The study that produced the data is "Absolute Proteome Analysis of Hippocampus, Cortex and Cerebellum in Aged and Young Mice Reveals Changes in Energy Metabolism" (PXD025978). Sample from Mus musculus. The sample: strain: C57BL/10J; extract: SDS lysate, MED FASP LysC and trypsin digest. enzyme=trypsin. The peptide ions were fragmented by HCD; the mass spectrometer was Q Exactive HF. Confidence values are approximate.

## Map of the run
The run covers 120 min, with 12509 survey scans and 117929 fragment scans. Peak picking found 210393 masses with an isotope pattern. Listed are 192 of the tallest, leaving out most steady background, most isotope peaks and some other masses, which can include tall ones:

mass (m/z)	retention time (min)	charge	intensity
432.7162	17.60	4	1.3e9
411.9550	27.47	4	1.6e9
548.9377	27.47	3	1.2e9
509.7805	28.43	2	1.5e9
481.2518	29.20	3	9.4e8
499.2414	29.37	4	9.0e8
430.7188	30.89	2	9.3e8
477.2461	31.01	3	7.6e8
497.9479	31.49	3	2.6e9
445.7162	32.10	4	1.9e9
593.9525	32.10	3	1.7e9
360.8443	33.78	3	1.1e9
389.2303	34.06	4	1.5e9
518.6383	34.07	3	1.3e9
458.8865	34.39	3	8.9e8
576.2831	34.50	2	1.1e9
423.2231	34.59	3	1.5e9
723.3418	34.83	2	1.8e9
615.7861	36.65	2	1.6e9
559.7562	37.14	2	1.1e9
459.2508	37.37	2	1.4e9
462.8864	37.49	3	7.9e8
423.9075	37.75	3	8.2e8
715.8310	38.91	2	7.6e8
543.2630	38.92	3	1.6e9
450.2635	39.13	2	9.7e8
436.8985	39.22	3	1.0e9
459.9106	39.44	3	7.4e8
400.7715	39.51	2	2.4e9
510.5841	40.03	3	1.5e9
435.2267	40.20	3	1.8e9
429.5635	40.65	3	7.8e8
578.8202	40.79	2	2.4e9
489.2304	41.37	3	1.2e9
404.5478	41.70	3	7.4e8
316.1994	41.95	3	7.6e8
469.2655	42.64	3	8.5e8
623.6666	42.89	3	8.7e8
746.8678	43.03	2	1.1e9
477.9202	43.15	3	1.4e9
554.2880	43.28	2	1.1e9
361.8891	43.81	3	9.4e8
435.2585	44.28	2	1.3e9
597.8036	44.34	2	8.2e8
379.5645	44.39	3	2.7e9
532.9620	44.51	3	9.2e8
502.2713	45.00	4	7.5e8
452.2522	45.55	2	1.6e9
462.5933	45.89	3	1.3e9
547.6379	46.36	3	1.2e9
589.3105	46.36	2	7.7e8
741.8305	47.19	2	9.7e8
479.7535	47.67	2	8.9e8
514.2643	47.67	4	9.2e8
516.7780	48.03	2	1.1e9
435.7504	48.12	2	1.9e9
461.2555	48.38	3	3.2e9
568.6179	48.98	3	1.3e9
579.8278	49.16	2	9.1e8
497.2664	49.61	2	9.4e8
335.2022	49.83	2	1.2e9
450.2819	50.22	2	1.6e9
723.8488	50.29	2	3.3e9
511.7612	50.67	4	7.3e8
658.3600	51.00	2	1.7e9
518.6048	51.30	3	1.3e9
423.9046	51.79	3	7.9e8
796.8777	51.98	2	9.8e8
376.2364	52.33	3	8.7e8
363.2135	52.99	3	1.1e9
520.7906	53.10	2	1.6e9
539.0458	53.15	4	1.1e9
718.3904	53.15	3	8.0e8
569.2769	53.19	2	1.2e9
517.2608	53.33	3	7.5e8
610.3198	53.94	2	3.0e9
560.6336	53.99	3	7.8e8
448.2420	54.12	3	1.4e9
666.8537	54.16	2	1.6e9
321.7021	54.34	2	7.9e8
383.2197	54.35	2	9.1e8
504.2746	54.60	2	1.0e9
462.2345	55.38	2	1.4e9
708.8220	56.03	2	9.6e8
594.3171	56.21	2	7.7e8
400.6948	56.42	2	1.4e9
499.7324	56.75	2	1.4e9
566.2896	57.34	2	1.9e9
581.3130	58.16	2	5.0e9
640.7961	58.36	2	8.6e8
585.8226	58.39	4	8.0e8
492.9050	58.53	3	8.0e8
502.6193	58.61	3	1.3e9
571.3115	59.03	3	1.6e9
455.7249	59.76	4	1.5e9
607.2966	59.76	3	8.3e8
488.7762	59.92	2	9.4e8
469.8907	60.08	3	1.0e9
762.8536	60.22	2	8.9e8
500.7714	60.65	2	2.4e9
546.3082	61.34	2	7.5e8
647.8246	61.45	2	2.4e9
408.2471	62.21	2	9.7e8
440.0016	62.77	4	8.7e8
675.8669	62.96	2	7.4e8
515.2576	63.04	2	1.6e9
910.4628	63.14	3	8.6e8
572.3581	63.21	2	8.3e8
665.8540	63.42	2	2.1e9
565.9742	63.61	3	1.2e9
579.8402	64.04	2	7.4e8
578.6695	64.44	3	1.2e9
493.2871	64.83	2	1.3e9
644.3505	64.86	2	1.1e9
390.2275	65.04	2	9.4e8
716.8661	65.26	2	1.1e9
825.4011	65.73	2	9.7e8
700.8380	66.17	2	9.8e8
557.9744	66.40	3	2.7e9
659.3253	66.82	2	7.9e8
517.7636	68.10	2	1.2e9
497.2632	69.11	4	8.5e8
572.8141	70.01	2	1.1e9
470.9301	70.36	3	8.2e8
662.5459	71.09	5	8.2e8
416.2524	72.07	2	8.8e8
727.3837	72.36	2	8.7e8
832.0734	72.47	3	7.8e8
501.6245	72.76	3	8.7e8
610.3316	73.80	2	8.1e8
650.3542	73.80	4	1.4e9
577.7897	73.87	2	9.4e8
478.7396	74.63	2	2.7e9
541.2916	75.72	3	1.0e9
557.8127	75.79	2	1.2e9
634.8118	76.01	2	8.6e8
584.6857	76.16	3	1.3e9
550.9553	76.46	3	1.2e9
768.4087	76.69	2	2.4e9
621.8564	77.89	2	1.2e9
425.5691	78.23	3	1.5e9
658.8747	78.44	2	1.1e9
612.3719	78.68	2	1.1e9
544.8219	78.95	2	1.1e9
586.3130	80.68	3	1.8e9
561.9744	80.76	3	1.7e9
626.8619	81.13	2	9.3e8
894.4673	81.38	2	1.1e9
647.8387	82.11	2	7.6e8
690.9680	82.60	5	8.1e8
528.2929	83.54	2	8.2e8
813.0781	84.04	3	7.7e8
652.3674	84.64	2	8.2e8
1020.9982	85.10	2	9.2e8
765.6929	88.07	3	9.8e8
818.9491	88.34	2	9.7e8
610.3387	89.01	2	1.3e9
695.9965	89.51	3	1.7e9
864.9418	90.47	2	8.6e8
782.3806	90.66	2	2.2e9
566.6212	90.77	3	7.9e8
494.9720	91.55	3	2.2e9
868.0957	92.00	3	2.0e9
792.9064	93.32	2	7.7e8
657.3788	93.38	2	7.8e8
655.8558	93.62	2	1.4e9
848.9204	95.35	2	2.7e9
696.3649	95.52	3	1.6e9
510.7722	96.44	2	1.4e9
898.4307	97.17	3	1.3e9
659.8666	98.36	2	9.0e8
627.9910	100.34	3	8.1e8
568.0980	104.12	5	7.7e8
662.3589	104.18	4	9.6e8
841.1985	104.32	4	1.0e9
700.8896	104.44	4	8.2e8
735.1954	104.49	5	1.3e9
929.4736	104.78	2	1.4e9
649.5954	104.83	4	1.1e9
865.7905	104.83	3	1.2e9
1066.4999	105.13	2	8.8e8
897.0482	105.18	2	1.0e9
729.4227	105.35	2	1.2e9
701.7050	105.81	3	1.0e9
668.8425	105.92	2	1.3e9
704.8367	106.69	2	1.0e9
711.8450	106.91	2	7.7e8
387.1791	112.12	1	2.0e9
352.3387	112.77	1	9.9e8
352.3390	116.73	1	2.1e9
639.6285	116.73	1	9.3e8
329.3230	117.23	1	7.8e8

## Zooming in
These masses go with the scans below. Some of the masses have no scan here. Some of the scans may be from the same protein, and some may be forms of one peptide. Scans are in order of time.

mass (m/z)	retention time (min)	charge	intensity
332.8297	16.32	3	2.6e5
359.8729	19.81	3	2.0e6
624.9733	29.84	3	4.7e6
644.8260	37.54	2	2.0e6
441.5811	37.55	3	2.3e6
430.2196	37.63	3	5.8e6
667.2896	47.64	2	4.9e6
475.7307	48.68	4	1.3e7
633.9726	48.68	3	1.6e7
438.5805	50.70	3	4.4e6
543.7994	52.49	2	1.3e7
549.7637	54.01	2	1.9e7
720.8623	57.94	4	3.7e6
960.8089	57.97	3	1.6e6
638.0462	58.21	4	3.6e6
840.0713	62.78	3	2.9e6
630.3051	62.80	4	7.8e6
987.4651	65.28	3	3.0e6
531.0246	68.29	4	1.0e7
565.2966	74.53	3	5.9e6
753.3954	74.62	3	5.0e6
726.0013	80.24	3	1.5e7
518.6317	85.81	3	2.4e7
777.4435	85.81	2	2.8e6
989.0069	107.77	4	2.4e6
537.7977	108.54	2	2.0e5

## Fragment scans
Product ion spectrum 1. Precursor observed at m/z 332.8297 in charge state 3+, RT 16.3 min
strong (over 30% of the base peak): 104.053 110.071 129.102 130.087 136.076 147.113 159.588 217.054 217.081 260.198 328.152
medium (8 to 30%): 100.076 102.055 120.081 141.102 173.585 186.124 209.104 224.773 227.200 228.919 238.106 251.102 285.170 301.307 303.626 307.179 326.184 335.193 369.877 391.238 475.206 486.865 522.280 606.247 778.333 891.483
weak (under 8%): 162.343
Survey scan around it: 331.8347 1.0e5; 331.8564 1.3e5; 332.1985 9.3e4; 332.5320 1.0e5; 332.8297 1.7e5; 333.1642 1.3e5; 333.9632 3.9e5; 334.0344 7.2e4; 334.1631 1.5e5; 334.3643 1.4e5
Best hit: HAHEMMLK (confident, 99%)
From: Syntaxin-binding protein 5 (Stxbp5, Q8K400)
Fragment ions:
102.055  imm(E)
104.053  imm(M)
110.071  imm(H)
129.102  y1-H2O
130.087  y1-NH3
147.113  y1
173.585  b3^2+
209.104  b2
238.106  b4^2+
260.198  y2
303.626  b5^2+
328.152  b3-H2O
391.238  y3
475.206  b4
522.280  y4
606.247  b5

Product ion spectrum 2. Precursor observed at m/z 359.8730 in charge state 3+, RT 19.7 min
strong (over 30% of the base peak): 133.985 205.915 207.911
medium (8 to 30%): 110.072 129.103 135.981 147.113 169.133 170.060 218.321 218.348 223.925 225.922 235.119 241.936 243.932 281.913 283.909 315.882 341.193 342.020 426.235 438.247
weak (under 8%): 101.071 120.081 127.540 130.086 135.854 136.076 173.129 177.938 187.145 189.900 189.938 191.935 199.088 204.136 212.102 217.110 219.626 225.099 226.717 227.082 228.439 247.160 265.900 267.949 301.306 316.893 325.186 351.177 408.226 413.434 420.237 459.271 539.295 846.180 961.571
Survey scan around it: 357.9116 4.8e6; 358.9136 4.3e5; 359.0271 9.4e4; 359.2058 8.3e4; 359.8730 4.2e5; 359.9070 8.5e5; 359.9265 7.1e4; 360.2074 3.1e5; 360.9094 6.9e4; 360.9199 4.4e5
Best hit: PVQTITPHGK (confident, 98%)
From: Syntaxin-binding protein 5 (Stxbp5, Q8K400)
Fragment ions:
101.071  imm(Q)
110.072  imm(H)
129.103  y1-H2O
130.086  y1-NH3
147.113  y1
169.133  a2
204.136  y2
219.626  y4^2+
325.186  b3
341.193  y3
408.226  b4-H2O
420.237  y4-H2O
426.235  b4
438.247  y4
539.295  y5

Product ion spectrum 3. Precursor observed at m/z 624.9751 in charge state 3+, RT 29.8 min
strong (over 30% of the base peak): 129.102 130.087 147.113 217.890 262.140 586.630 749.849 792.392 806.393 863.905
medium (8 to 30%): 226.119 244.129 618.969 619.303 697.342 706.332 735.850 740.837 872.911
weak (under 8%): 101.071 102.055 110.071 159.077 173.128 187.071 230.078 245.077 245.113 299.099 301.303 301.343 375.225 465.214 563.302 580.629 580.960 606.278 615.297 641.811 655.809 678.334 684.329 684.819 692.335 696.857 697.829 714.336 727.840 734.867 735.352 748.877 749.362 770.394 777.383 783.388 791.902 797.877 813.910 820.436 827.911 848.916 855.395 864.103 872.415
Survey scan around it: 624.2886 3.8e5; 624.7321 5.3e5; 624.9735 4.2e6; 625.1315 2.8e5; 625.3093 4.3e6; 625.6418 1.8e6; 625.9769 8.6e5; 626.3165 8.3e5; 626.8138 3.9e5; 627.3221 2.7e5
Best hit: DNSFSRSRSSSVTSIDK (fairly confident, 90%)
From: Syntaxin-binding protein 5 (Stxbp5, Q8K400)
Fragment ions:
129.102  y1-H2O
130.087  y1-NH3
147.113  y1
230.078  b2
244.129  y2-H2O
245.113  y2-NH3
262.140  y2
299.099  b3-H2O
375.225  y3
563.302  y5
586.630  y16^3+
606.278  b11^2+
618.969  precursor-H2O^3+
619.303  precursor-NH3^3+
655.809  b12^2+
696.857  y13-NH3^2+
706.332  b13^2+
740.837  b14-H2O^2+
749.849  b14^2+
770.394  y14-NH3^2+
797.877  b15-NH3^2+
806.393  b15^2+
813.910  y15-NH3^2+
855.395  b16-NH3^2+
863.905  b16^2+

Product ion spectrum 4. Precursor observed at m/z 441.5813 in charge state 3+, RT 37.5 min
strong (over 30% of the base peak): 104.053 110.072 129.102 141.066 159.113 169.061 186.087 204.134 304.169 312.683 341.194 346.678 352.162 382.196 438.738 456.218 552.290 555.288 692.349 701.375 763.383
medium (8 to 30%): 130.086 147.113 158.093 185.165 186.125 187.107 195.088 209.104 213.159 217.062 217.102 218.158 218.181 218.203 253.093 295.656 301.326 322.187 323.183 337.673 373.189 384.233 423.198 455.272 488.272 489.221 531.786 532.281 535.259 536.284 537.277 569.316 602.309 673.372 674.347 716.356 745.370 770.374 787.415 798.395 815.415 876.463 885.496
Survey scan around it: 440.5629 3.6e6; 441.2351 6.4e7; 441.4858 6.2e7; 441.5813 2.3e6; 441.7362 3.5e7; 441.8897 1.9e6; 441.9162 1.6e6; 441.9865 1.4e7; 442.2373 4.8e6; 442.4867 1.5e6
Best hit: unassigned
Part of the spectrum fits: ANIRNMSVIAHVDHGK/4 at m/z 441.24, with y1 147.113, b2 186.087, y2 204.134, y3 341.194, b4 455.272, y4 456.218, y5 555.288, b5 569.316, y6 692.349, y7 763.383, y8 876.463

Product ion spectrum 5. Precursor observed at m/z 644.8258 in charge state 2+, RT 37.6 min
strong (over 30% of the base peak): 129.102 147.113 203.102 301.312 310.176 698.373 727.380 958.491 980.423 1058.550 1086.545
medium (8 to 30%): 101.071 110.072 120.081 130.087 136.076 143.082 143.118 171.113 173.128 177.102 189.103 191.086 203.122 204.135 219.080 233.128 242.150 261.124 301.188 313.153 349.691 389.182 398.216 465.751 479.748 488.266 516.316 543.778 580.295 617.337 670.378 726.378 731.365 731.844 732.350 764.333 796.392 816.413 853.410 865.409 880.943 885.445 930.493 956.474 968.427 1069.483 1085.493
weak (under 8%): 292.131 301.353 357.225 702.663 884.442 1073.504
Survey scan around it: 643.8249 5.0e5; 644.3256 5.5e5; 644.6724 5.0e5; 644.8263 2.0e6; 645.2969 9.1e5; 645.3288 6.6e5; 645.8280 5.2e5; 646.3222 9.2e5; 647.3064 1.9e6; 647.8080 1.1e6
Best hit: TVRHGFPYQPS (confident, 98%)
From: Syntaxin-binding protein 5 (Stxbp5, Q8K400)
Fragment ions:
101.071  imm(Q)
110.072  imm(H)
120.081  imm(F)
136.076  imm(Y)
173.128  a2
203.102  y2
313.153  y3-H2O
349.691  b6^2+
357.225  b3
389.182  internal PYQ
398.216  b7^2+
479.748  b8^2+
543.778  b9^2+
670.378  a6
698.373  b6
930.493  a8
958.491  b8
1058.550  a9
1086.545  b9

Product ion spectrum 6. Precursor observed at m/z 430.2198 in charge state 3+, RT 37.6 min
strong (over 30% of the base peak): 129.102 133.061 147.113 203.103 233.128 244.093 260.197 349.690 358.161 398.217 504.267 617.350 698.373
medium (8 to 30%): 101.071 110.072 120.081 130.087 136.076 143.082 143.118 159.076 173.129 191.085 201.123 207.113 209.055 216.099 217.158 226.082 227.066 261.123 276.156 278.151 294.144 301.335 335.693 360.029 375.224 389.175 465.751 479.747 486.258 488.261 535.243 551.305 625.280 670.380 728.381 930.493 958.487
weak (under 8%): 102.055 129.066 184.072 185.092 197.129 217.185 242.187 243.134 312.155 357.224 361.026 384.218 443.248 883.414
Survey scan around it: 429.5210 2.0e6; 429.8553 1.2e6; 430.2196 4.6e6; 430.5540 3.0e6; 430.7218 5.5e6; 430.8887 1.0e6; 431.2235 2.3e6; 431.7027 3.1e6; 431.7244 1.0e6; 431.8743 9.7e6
Same neutral mass as scan 5, at another charge and at about the same time. Recurring here: that scan's b3, b6, b6^2+, b7^2+, b8, b8^2+ and y2.
Best hit: TVRHGFPYQPS (confident, 99%)
From: Syntaxin-binding protein 5 (Stxbp5, Q8K400)
Fragment ions:
101.071  imm(Q)
110.072  imm(H)
120.081  imm(F)
136.076  imm(Y)
173.129  a2
185.092  y2-H2O
201.123  b2
203.103  y2
276.156  b5^2+
349.690  b6^2+
357.224  b3
398.217  b7^2+
479.747  b8^2+
551.305  b5
670.380  a6
698.373  b6
930.493  a8
958.487  b8

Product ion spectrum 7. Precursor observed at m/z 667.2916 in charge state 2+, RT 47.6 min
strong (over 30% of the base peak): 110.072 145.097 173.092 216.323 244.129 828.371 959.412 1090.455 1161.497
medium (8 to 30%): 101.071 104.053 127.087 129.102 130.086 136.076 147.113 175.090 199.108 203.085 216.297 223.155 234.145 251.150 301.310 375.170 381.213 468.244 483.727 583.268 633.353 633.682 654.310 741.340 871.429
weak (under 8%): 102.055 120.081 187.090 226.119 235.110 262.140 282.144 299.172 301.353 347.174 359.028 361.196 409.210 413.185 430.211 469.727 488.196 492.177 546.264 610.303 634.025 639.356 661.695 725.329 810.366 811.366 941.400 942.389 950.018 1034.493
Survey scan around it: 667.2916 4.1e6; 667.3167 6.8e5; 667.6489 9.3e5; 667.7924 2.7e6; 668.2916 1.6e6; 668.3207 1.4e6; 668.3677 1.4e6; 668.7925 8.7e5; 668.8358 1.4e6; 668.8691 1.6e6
Best hit: TAAMMSSADSFSK (confident, 99%)
From: Syntaxin-binding protein 5 (Stxbp5, Q8K400)
Fragment ions:
104.053  imm(M)
120.081  imm(F)
129.102  y1-H2O
130.086  y1-NH3
145.097  a2
147.113  y1
173.092  b2
175.090  internal AM-CO
203.085  internal AM
226.119  b3-H2O
234.145  y2
244.129  b3
347.174  a4
375.170  b4
381.213  y3
468.244  y4
488.196  b5-H2O
583.268  y5
654.310  y6
741.340  y7
810.366  y8-H2O
828.371  y8
941.400  y9-H2O
942.389  y9-NH3
959.412  y9
1090.455  y10
1161.497  y11
Looks chimeric with: HLQTYGEHYPLDHFDK/3 at m/z 667.31, with b2 251.150, y2 262.140, y3 409.210, y4 546.264, y7 871.429, y8 1034.493

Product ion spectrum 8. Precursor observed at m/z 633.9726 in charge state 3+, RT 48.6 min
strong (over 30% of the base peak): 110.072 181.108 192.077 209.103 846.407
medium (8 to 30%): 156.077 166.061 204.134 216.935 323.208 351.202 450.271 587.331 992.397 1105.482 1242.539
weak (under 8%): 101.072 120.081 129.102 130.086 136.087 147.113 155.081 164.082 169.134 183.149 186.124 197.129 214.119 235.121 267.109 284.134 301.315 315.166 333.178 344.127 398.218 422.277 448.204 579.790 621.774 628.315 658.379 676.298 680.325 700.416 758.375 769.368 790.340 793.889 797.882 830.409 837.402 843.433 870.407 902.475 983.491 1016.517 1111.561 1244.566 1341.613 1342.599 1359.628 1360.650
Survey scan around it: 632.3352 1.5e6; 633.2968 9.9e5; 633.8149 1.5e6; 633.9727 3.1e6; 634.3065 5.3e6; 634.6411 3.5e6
Best hit: AHPGPVVHISDNPMDEGK (confident, 99%)
From: Syntaxin-binding protein 5 (Stxbp5, Q8K400)
Fragment ions:
110.072  imm(H)
129.102  y1-H2O
130.086  y1-NH3
147.113  y1
155.081  internal PG
169.134  internal PV-CO
181.108  a2
186.124  y2-H2O
197.129  internal PV
204.134  y2
209.103  b2
235.121  internal HP
315.166  y3-H2O
333.178  y3
344.127  internal PMD
351.202  internal PGPV
398.218  b8^2+
448.204  y4
450.271  internal PGPVV
587.331  internal PGPVVH
621.774  y11^2+
676.298  y6
769.368  y14^2+
790.340  y7
797.882  y15^2+
837.402  y16-H2O^2+
846.407  y16^2+
992.397  y9
1105.482  y10
1242.539  y11
1341.613  y12

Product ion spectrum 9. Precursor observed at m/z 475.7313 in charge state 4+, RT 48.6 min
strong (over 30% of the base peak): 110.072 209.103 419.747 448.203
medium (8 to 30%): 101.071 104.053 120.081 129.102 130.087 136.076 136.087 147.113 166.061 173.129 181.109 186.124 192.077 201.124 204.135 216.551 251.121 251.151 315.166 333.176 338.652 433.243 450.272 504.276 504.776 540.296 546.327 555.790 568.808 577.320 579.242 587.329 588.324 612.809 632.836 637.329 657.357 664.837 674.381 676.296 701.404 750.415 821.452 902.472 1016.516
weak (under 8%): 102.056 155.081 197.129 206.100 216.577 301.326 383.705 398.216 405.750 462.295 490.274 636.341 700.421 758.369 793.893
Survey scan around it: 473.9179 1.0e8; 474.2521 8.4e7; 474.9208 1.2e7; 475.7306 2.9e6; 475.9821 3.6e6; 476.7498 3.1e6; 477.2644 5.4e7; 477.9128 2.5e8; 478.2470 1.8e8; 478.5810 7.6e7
The same neutral mass as scan 8, in a different charge state and at about the same time. Shared peaks include that scan's b2, b8^2+, y1, y2, y3, y4 and y6.
Best hit: AHPGPVVHISDNPMDEGK (confident, 99%)
From: Syntaxin-binding protein 5 (Stxbp5, Q8K400)
Fragment ions:
102.056  imm(E)
104.053  imm(M)
110.072  imm(H)
129.102  y1-H2O
130.087  y1-NH3
147.113  y1
181.109  a2
186.124  y2-H2O
204.135  y2
209.103  b2
315.166  y3-H2O
333.176  y3
338.652  y6^2+
398.216  b8^2+
448.203  y4
450.272  internal PGPVV
555.790  b11^2+
579.242  y5
587.329  internal PGPVVH
612.809  b12^2+
676.296  y6

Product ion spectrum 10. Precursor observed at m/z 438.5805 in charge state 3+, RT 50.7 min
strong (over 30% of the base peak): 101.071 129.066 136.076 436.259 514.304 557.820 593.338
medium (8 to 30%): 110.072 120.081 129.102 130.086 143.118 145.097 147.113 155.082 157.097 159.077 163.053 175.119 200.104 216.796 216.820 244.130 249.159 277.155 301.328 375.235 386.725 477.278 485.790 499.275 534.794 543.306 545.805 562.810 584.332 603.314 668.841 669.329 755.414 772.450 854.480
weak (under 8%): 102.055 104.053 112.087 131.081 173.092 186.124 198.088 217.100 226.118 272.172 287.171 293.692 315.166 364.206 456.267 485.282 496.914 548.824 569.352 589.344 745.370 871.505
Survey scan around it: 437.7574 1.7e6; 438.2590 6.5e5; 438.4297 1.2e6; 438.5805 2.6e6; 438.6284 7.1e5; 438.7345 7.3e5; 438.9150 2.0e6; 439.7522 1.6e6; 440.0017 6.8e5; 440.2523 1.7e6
Best hit: GAASGVVGELARAR (confident, 99%)
From: Syntaxin-binding protein 5 (Stxbp5, Q8K400)
Fragment ions:
101.071  a2
102.055  imm(E)
112.087  imm(R-NH3)
129.066  b2
129.102  internal GV-CO
131.081  internal AS-CO
157.097  internal GV
159.077  internal AS
175.119  y1
200.104  b3
226.118  internal SGV-H2O
244.130  internal SGV
293.692  y5^2+
315.166  internal ASGV
386.725  y7^2+
436.259  y8^2+
456.267  y4-NH3
477.278  y9-NH3^2+
485.790  y9^2+
514.304  y10^2+
534.794  b12^2+
557.820  y11^2+
569.352  y5-NH3
584.332  y12-H2O^2+
593.338  y12^2+
755.414  y7-NH3
854.480  y8-NH3
871.505  y8

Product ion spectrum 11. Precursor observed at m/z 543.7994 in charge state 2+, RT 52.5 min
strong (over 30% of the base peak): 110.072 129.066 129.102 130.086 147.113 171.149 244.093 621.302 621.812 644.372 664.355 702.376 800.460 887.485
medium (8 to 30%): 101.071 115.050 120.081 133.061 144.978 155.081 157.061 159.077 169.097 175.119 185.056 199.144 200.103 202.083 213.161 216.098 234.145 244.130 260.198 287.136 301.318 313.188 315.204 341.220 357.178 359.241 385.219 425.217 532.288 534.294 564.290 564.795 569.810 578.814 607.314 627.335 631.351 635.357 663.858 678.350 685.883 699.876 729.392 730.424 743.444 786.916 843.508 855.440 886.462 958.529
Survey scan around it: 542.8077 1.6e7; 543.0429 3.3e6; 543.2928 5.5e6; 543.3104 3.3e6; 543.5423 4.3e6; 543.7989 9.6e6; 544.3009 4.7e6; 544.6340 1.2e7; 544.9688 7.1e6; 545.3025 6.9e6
Against scan 10, the neutral mass is about 227.14 Da lighter. Shared peaks include scan 10's b2, b3 and y1. Shifted by that mass: that scan's y8 to 644.372 (y6 here).
Best hit: GAASGVVGELAR (confident, 99%)
From: Syntaxin-binding protein 5 (Stxbp5, Q8K400)
Fragment ions:
101.071  a2
129.066  b2
175.119  y1
200.103  b3
216.098  internal ASG
244.130  internal SGV
287.136  b4
313.188  internal GVVG
359.241  y3
425.217  b6-H2O
627.335  y6-NH3
644.372  y6
743.444  y7
800.460  y8
887.485  y9
958.529  y10

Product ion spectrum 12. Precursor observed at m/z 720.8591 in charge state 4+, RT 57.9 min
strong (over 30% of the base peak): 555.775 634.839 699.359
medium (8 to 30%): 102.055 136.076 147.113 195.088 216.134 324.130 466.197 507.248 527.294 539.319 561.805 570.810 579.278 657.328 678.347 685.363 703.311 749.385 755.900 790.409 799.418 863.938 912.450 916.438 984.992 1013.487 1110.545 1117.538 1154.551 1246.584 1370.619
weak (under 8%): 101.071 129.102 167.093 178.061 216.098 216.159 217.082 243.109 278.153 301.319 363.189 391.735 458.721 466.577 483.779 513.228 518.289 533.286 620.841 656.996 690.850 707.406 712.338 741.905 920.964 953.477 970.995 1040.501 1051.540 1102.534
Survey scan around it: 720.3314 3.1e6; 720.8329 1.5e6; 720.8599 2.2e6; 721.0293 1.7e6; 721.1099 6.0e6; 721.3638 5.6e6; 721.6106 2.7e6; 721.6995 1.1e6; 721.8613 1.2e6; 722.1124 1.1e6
Best hit: RRPVSVSPSSSQEISENQYAVICSEK (confident, 99%)
From: Syntaxin-binding protein 5 (Stxbp5, Q8K400)
Fragment ions:
101.071  imm(Q)
102.055  imm(E)
129.102  y1-H2O
136.076  imm(Y)
147.113  y1
216.098  internal SQ
217.082  internal SE
243.109  internal NQ
363.189  y3
391.735  b7^2+
466.197  y4
466.577  b13^3+
483.779  b9^2+
518.289  b10-H2O^2+
527.294  b10^2+
533.286  b15^3+
561.805  b11-H2O^2+
570.810  b11^2+
579.278  y5
634.839  b12^2+
656.996  b18^3+
657.328  b18^3+ 13C
678.347  y6
690.850  b13-NH3^2+
699.359  b13^2+
749.385  y7
755.900  b14^2+
790.409  b15-H2O^2+
799.418  b15^2+
863.938  b16^2+
912.450  y8
920.964  b17^2+
984.992  b18^2+
1040.501  y9
1154.551  y10
1370.619  y12
Looks chimeric with: VPSALAPASQEPPPAASAEADGK/3 at m/z 721.03, with b6 539.319, b8 707.406, y10 916.438, y11 1013.487, b11 1051.540, y12 1110.545

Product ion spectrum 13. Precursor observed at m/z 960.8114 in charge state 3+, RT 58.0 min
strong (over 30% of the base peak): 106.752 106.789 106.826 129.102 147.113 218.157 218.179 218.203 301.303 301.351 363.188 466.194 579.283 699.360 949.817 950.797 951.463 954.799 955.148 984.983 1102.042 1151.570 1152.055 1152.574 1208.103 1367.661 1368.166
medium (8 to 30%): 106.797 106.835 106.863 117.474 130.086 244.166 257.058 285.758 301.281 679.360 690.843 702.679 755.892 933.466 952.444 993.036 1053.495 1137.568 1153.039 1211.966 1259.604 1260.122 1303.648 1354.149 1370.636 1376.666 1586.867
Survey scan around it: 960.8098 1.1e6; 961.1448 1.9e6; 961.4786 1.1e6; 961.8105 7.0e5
Same neutral mass as scan 12, in a different charge state and at about the same time. Shared peaks include that scan's b13^2+, b14^2+, b18^2+, y1, y3, y4, y5 and y12.
Best hit: RRPVSVSPSSSQEISENQYAVICSEK (fairly confident, 90%)
From: Syntaxin-binding protein 5 (Stxbp5, Q8K400)
Fragment ions:
129.102  y1-H2O
130.086  y1-NH3
147.113  y1
363.188  y3
466.194  y4
579.283  y5
690.843  b13-NH3^2+
699.360  b13^2+
755.892  b14^2+
954.799  precursor-H2O^3+
955.148  precursor-NH3^3+
984.983  b18^2+
1102.042  b20^2+
1151.570  b21^2+
1208.103  b22^2+
1259.604  b23^2+
1354.149  y25-NH3^2+
1367.661  b25^2+
1368.166  b25^2+ 13C
1370.636  y12

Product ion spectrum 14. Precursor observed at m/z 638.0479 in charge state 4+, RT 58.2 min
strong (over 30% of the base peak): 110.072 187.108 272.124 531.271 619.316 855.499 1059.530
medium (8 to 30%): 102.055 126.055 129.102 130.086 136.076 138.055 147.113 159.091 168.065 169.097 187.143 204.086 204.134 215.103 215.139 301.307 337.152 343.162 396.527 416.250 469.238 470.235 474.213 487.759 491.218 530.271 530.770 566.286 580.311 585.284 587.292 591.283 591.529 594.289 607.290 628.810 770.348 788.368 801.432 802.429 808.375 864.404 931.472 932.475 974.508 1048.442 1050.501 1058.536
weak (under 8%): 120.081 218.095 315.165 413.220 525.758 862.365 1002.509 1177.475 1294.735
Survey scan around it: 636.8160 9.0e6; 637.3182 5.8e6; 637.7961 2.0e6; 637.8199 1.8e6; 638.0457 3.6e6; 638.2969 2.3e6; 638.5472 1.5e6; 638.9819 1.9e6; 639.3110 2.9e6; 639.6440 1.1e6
Best hit: ADYRYTYDEAIHSVAWHHEGK selected as M+1 (confident, 99%)
From: Syntaxin-binding protein 5 (Stxbp5, Q8K400)
Fragment ions:
102.055  imm(E)
110.072  imm(H)
129.102  y1-H2O
130.086  y1-NH3
136.076  imm(Y)
147.113  y1
159.091  imm(W)
187.108  y2-NH3
204.134  y2
315.165  y3-H2O
396.527  y10^3+
470.235  y4
525.758  y9^2+
585.284  y10-H2O^2+
591.283  y19^4+
591.529  y19^4+ 13C
594.289  y10^2+
607.290  y5
770.348  b6
808.375  y14^2+
864.404  y7
1048.442  b8
1050.501  y9
1177.475  b9

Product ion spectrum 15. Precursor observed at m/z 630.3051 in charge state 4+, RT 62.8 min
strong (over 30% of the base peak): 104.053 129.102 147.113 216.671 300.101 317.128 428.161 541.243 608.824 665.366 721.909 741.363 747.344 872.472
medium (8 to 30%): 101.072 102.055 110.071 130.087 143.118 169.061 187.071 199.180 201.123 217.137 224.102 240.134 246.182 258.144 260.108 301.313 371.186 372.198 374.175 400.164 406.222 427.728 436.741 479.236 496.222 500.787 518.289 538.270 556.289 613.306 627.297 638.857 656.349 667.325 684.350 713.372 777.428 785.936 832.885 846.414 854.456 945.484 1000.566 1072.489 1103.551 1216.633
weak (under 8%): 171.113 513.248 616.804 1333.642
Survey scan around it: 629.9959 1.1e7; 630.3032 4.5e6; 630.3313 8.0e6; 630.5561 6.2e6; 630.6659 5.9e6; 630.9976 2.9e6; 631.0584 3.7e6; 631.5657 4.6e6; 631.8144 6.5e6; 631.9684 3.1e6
Best hit: SRQPSGAGLCDITEGTVVPEDRCK (confident, 99%)
From: Syntaxin-binding protein 5 (Stxbp5, Q8K400)
Fragment ions:
101.072  imm(Q)
102.055  imm(E)
129.102  y1-H2O
130.087  y1-NH3
147.113  y1
240.134  internal GTV-H2O
258.144  internal GTV
371.186  b8^2+
372.198  b3
374.175  y6^2+
406.222  y3
427.728  b9^2+
479.236  b10^2+
538.270  b5-H2O
556.289  b5
613.306  b6
616.804  y11^2+
656.349  a7
667.325  y12^2+
684.350  b7
713.372  a8
741.363  b8
747.344  y6
832.885  y15^2+
846.414  y7
854.456  b9
945.484  y8
1072.489  b11
1103.551  y10
1333.642  y12

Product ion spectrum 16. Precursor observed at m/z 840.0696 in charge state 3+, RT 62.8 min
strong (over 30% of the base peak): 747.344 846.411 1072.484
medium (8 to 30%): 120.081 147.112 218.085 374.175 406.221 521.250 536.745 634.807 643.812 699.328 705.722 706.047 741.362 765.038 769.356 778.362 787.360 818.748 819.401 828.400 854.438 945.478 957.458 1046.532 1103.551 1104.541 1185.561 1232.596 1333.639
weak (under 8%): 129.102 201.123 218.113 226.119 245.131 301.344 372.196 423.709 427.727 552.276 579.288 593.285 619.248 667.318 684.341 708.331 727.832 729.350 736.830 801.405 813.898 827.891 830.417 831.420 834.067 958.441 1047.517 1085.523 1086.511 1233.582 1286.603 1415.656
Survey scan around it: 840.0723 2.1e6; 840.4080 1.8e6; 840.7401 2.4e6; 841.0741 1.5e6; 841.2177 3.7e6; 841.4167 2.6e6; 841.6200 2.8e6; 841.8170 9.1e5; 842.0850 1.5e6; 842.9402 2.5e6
Same neutral mass as scan 15, in a different charge state and at about the same time. Shared peaks include scan 15's y3, y6, y6^2+, y7, y8, y10, y12 and y12^2+.
Best hit: SRQPSGAGLCDITEGTVVPEDRCK (confident, 99%)
From: Syntaxin-binding protein 5 (Stxbp5, Q8K400)
Fragment ions:
129.102  y1-H2O
147.112  y1
201.123  internal TV
226.119  internal QP
372.196  b3
374.175  y6^2+
406.221  y3
423.709  y7^2+
427.727  b9^2+
521.250  y4
536.745  b11^2+
552.276  y10^2+
593.285  b12^2+
634.807  b13-H2O^2+
643.812  b13^2+
667.318  y12^2+
684.341  b7
699.328  b14-H2O^2+
708.331  b14^2+
727.832  b15-H2O^2+
736.830  b15^2+
741.362  b8
747.344  y6
778.362  b16-H2O^2+
787.360  b16^2+
827.891  b17-H2O^2+
828.400  y7-H2O
834.067  precursor-H2O^3+
846.411  y7
854.438  b9
945.478  y8
957.458  b10
1046.532  y9
1072.484  b11
1085.523  y10-H2O
1086.511  y10-NH3
1103.551  y10
1185.561  b12
1232.596  y11
1286.603  b13
1333.639  y12
1415.656  b14

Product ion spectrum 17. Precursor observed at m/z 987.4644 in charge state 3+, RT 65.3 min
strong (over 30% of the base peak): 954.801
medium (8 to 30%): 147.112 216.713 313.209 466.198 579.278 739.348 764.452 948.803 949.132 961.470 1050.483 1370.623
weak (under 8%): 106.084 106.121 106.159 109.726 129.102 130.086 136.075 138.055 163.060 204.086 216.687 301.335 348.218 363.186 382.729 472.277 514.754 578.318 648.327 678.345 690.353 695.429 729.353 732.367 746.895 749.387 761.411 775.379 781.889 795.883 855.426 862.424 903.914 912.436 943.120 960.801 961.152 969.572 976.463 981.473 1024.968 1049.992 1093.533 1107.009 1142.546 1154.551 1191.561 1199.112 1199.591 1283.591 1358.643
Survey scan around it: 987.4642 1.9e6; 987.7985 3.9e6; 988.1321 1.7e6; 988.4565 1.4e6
Relative to scan 13, this peptide measures about 79.96 Da heavier. Shared peaks include scan 13's y1, y3, y4, y5 and y12. Moved by the same mass, divided by the ion's charge: that scan's b13^2+ to 739.348, b14^2+ to 795.883, b18^2+ to 1024.968, b21^2+ to 1191.561.
Best hit: RRPVSVS[+79.9663]PSSSQEISENQYAVICSEK (confident, 98%)
From: Syntaxin-binding protein 5 (Stxbp5, Q8K400)
Fragment ions:
129.102  y1-H2O
130.086  y1-NH3
136.075  imm(Y)
147.112  y1
313.209  b2
348.218  b6^2+
363.186  y3
382.729  b7-H3PO4^2+
466.198  y4
514.754  b9-H2O^2+
579.278  y5
678.345  y6
690.353  b13-H3PO4^2+
695.429  b6
732.367  y7-NH3
739.348  b13^2+
746.895  b14-H3PO4^2+
749.387  y7
764.452  b7-H3PO4
795.883  b14^2+
862.424  b7
903.914  b16^2+
912.436  y8
954.801  precursor-H3PO4^3+
981.473  precursor-H2O^3+
1024.968  b18^2+
1049.992  y19^2+
1154.551  y10
1191.561  b21^2+
1199.112  b22-H3PO4^2+
1283.591  y11
1358.643  b25-H3PO4^2+
1370.623  y12

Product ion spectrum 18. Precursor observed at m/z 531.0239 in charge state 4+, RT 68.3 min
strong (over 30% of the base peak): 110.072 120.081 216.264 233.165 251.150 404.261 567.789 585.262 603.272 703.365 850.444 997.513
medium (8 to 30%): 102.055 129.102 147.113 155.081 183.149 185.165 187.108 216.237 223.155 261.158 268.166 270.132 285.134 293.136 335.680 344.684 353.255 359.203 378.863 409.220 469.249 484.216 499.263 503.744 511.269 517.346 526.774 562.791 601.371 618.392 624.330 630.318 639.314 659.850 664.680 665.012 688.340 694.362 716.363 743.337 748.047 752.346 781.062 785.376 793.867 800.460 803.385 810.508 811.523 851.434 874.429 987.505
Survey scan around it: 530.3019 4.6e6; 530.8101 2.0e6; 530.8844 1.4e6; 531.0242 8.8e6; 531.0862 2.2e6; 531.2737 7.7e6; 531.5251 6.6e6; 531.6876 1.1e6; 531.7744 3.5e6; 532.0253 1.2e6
Best hit: ESRETISALHFCETLTRK (confident, 99%)
From: Syntaxin-binding protein 5 (Stxbp5, Q8K400)
Fragment ions:
102.055  a1
110.072  imm(H)
120.081  imm(F)
129.102  y1-H2O
147.113  y1
223.155  internal LH-CO
251.150  internal LH
285.134  internal HF
293.136  b5-H2O^2+
378.863  y9^3+
404.261  y3
409.220  internal SALH
469.249  y12^3+
484.216  b4-H2O
499.263  y8^2+
517.346  y4
526.774  precursor-NH3^4+
562.791  b10^2+
567.789  y9^2+
585.262  b5-H2O
601.371  y5-NH3
603.272  b5
618.392  y5
624.330  y10^2+
659.850  y11^2+
664.680  y17^3+
665.012  y17^3+ 13C
694.362  y12-H2O^2+
703.365  y12^2+
716.363  b6
743.337  b13-H2O^2+
752.346  b13^2+
785.376  b7-H2O
793.867  b14-H2O^2+
803.385  b7
850.444  y7
874.429  b8
987.505  b9
997.513  y8

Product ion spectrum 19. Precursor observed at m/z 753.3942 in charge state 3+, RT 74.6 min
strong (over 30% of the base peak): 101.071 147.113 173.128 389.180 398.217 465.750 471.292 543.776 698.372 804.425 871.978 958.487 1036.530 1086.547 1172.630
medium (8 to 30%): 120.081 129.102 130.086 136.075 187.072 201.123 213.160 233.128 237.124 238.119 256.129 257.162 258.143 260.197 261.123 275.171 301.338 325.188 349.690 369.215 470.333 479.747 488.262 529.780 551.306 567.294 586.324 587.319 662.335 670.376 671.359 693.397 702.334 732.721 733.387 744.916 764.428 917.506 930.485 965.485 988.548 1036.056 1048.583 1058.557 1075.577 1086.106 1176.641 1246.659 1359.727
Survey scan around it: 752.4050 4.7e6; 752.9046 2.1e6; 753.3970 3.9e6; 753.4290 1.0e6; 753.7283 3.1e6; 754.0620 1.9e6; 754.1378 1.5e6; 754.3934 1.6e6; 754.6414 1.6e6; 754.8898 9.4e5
Relative to scan 6, this peptide measures about 969.52 Da heavier. The peaks in common include scan 6's b2, b5, b6, b6^2+, b7^2+, b8 and b8^2+. Moved by the same mass: scan 6's y2 to 1172.630 (y11 here).
Best hit: TVRHGFPYQPSALAFDPVQK (confident, 99%)
From: Syntaxin-binding protein 5 (Stxbp5, Q8K400)
Fragment ions:
101.071  imm(Q)
120.081  imm(F)
129.102  y1-H2O
130.086  y1-NH3
136.075  imm(Y)
147.113  y1
173.128  a2
201.123  b2
233.128  internal PY-CO
238.119  internal PSA-H2O
256.129  internal PSA
257.162  y2-H2O
258.143  y2-NH3
261.123  internal PY
275.171  y2
325.188  internal PVQ
349.690  b6^2+
369.215  internal PSAL
389.180  internal PYQ
398.217  b7^2+
471.292  y4
479.747  b8^2+
529.780  y10-NH3^2+
543.776  b9^2+
551.306  b5
586.324  y5
587.319  internal PSALAF
662.335  b12-H2O^2+
670.376  a6
698.372  b6
733.387  y6
804.425  y7
917.506  y8
958.487  b8
988.548  y9
1058.557  y10-NH3
1075.577  y10
1086.547  b9
1172.630  y11

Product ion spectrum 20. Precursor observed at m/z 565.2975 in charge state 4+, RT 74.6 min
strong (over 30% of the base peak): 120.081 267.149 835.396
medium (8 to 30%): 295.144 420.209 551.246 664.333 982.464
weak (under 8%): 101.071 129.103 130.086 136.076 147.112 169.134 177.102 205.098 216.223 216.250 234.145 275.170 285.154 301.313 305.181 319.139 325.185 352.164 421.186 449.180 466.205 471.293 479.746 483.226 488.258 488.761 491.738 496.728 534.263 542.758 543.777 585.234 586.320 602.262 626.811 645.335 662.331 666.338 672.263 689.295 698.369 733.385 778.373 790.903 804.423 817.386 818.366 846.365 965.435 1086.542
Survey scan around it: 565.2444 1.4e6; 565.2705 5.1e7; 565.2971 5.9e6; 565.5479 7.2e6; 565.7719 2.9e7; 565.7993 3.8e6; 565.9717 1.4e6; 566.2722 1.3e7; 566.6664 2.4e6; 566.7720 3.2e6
The same neutral mass as scan 19, at another charge and at about the same time. Shared peaks include scan 19's b9, b9^2+, y1, y2, y4, y5, y6 and y7.
Best hit: TVRHGFPYQPSALAFDPVQK (fairly confident, 90%)
From: Syntaxin-binding protein 5 (Stxbp5, Q8K400)
Fragment ions:
101.071  imm(Q)
120.081  imm(F)
129.103  y1-H2O
130.086  y1-NH3
136.076  imm(Y)
147.112  y1
177.102  internal GF-CO
205.098  internal GF
267.149  b5-H2O^2+
275.170  y2
285.154  y5-NH3^2+
325.185  internal PVQ
471.293  y4
479.746  b8^2+
543.777  b9^2+
586.320  y5
626.811  b11-H2O^2+
662.331  b12-H2O^2+
698.369  b6
733.385  y6
804.423  y7
1086.542  b9
Looks chimeric with: FFGNLMDASK/2 at m/z 565.27, with y2 234.145, b2 295.144, y3 305.181, b3 352.164, y4 420.209, b4 466.205, y5 551.246, y6 664.333, y7 778.373, y8 835.396, y9 982.464

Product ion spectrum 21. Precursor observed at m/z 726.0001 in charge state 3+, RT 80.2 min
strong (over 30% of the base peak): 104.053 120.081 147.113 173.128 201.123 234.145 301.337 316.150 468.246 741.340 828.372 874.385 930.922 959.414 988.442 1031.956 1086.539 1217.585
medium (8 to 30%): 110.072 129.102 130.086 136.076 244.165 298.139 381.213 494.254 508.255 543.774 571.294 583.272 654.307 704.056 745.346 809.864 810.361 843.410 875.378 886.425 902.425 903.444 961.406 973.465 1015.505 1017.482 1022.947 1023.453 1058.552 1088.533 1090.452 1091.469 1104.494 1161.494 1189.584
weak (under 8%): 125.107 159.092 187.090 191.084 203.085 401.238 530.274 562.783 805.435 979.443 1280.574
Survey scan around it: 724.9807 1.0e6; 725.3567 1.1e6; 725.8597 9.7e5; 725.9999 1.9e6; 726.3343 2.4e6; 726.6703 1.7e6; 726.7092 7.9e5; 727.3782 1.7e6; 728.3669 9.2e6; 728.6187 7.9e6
Relative to scan 7, the neutral mass is about 842.41 Da heavier. The peaks in common include that scan's y4, y5, y6, y7, y8, y9, y10 and y11. Moved by the same mass: that scan's b2 to 1015.505 (b9 here), b3 to 1086.539 (b10 here), b4 to 1217.585 (b11 here).
Best hit: LSDLEERTAAMMSSADSFSK (confident, 99%)
From: Syntaxin-binding protein 5 (Stxbp5, Q8K400)
Fragment ions:
104.053  imm(M)
120.081  imm(F)
129.102  y1-H2O
130.086  y1-NH3
147.113  y1
173.128  a2
201.123  b2
203.085  internal AM
234.145  y2
298.139  b3-H2O
316.150  b3
381.213  y3
468.246  y4
508.255  b9^2+
543.774  b10^2+
583.272  y5
654.307  y6
741.340  y7
745.346  y14^2+
809.864  y15^2+
810.361  y8-H2O
828.372  y8
874.385  y16^2+
930.922  y17^2+
959.414  y9
979.443  y18-H2O^2+
988.442  y18^2+
1015.505  b9
1022.947  y19-H2O^2+
1023.453  y19-NH3^2+
1031.956  y19^2+
1058.552  a10
1086.539  b10
1090.452  y10
1161.494  y11
1189.584  a11
1217.585  b11

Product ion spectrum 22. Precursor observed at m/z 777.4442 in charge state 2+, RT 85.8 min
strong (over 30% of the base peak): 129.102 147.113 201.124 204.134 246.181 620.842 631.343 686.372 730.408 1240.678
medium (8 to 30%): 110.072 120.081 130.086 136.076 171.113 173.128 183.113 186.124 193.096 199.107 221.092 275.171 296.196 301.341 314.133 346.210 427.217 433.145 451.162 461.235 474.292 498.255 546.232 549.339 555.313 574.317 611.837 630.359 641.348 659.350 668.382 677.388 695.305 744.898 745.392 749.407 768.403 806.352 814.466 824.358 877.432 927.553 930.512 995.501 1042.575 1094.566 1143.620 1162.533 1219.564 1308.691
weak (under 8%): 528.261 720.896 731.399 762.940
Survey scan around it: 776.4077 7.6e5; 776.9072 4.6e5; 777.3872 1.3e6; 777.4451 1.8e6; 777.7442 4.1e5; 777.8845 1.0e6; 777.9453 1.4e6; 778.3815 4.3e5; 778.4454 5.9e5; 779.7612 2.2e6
Best hit: LSLPTDLKPDLDVK (confident, 99%)
From: Syntaxin-binding protein 5 (Stxbp5, Q8K400)
Fragment ions:
129.102  y1-H2O
130.086  y1-NH3
147.113  y1
171.113  internal PT-CO
173.128  a2
183.113  b2-H2O
199.107  internal PT
201.124  b2
246.181  y2
296.196  b3-H2O
314.133  internal PTD
427.217  internal LPTD
474.292  y4
555.313  internal PTDLK
611.837  y11-H2O^2+
620.842  y11^2+
668.382  y12-H2O^2+
677.388  y12^2+
686.372  y6
720.896  y13^2+
814.466  y7
927.553  y8
1042.575  y9
1143.620  y10
1240.678  y11
1308.691  b12

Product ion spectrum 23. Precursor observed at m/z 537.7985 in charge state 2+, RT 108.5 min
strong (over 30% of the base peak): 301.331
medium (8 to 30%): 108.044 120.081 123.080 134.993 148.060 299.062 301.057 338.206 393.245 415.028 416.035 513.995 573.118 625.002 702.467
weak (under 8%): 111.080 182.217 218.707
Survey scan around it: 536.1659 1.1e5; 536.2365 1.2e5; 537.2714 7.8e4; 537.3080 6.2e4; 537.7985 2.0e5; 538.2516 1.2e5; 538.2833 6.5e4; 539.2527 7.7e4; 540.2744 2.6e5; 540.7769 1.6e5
Best hit: unassigned

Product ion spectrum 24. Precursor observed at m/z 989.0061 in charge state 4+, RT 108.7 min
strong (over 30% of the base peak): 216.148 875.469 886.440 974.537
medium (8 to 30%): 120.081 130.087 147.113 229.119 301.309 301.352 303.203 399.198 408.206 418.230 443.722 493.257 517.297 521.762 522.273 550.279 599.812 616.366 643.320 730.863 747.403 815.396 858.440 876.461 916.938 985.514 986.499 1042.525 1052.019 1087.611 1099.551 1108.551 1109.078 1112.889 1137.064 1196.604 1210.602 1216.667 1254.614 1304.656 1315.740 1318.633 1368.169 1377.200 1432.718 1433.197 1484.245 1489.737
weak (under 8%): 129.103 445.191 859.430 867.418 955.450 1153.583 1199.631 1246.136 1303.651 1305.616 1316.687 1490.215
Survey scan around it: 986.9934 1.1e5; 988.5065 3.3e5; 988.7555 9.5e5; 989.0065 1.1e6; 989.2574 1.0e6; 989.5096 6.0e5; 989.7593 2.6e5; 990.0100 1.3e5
Best hit: unknown
Part of the spectrum fits: RGTGGVDTAAVGGVFDVSNADRLGFSEVELVQMVVDGVK/4 at m/z 988.50, with y1 147.113, y3 303.203, y4 418.230, y5 517.297, y6 616.366, b7 643.320, y7 747.403, b9 815.396, y8 875.469, b10 886.440, y9 974.537, b12 1042.525, y10 1087.611, b13 1099.551, y11 1216.667

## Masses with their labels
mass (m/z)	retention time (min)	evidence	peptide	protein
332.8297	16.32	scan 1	HAHEMMLK	Stxbp5
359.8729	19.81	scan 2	PVQTITPHGK	Stxbp5
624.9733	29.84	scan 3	DNSFSRSRSSSVTSIDK	Stxbp5
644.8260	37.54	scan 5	TVRHGFPYQPS	Stxbp5
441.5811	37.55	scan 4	not assigned	-
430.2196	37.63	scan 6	TVRHGFPYQPS	Stxbp5
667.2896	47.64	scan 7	TAAMMSSADSFSK	Stxbp5
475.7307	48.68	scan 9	AHPGPVVHISDNPMDEGK	Stxbp5
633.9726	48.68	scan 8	AHPGPVVHISDNPMDEGK	Stxbp5
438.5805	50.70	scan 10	GAASGVVGELARAR	Stxbp5
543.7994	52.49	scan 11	GAASGVVGELAR	Stxbp5
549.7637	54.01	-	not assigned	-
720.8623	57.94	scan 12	RRPVSVSPSSSQEISENQYAVICSEK	Stxbp5
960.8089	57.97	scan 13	RRPVSVSPSSSQEISENQYAVICSEK	Stxbp5
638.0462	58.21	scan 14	ADYRYTYDEAIHSVAWHHEGK selected as M+1	Stxbp5
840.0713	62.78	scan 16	SRQPSGAGLCDITEGTVVPEDRCK	Stxbp5
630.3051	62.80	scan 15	SRQPSGAGLCDITEGTVVPEDRCK	Stxbp5
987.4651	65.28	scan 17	RRPVSVS[+79.9663]PSSSQEISENQYAVICSEK	Stxbp5
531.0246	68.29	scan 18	ESRETISALHFCETLTRK	Stxbp5
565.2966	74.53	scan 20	TVRHGFPYQPSALAFDPVQK	Stxbp5
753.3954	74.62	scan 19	TVRHGFPYQPSALAFDPVQK	Stxbp5
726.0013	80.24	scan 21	LSDLEERTAAMMSSADSFSK	Stxbp5
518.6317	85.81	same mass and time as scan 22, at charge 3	LSLPTDLKPDLDVK	Stxbp5
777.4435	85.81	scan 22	LSLPTDLKPDLDVK	Stxbp5
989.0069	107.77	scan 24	not assigned	-
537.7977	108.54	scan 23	not assigned	-

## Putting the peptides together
- Scans 1, 2, 3, 5, 6, 7, 8, 9, 10, 11, 12, 13, 14, 15, 16, 17, 18, 19, 20, 21 and 22: 15 peptides of Syntaxin-binding protein 5 (Stxbp5, Q8K400). These scans cover residues 52-71, 194-211, 231-251, 273-282, 689-712, 759-807, 897-922, 1093-1106 and 1116-1143 of its 1152 residues.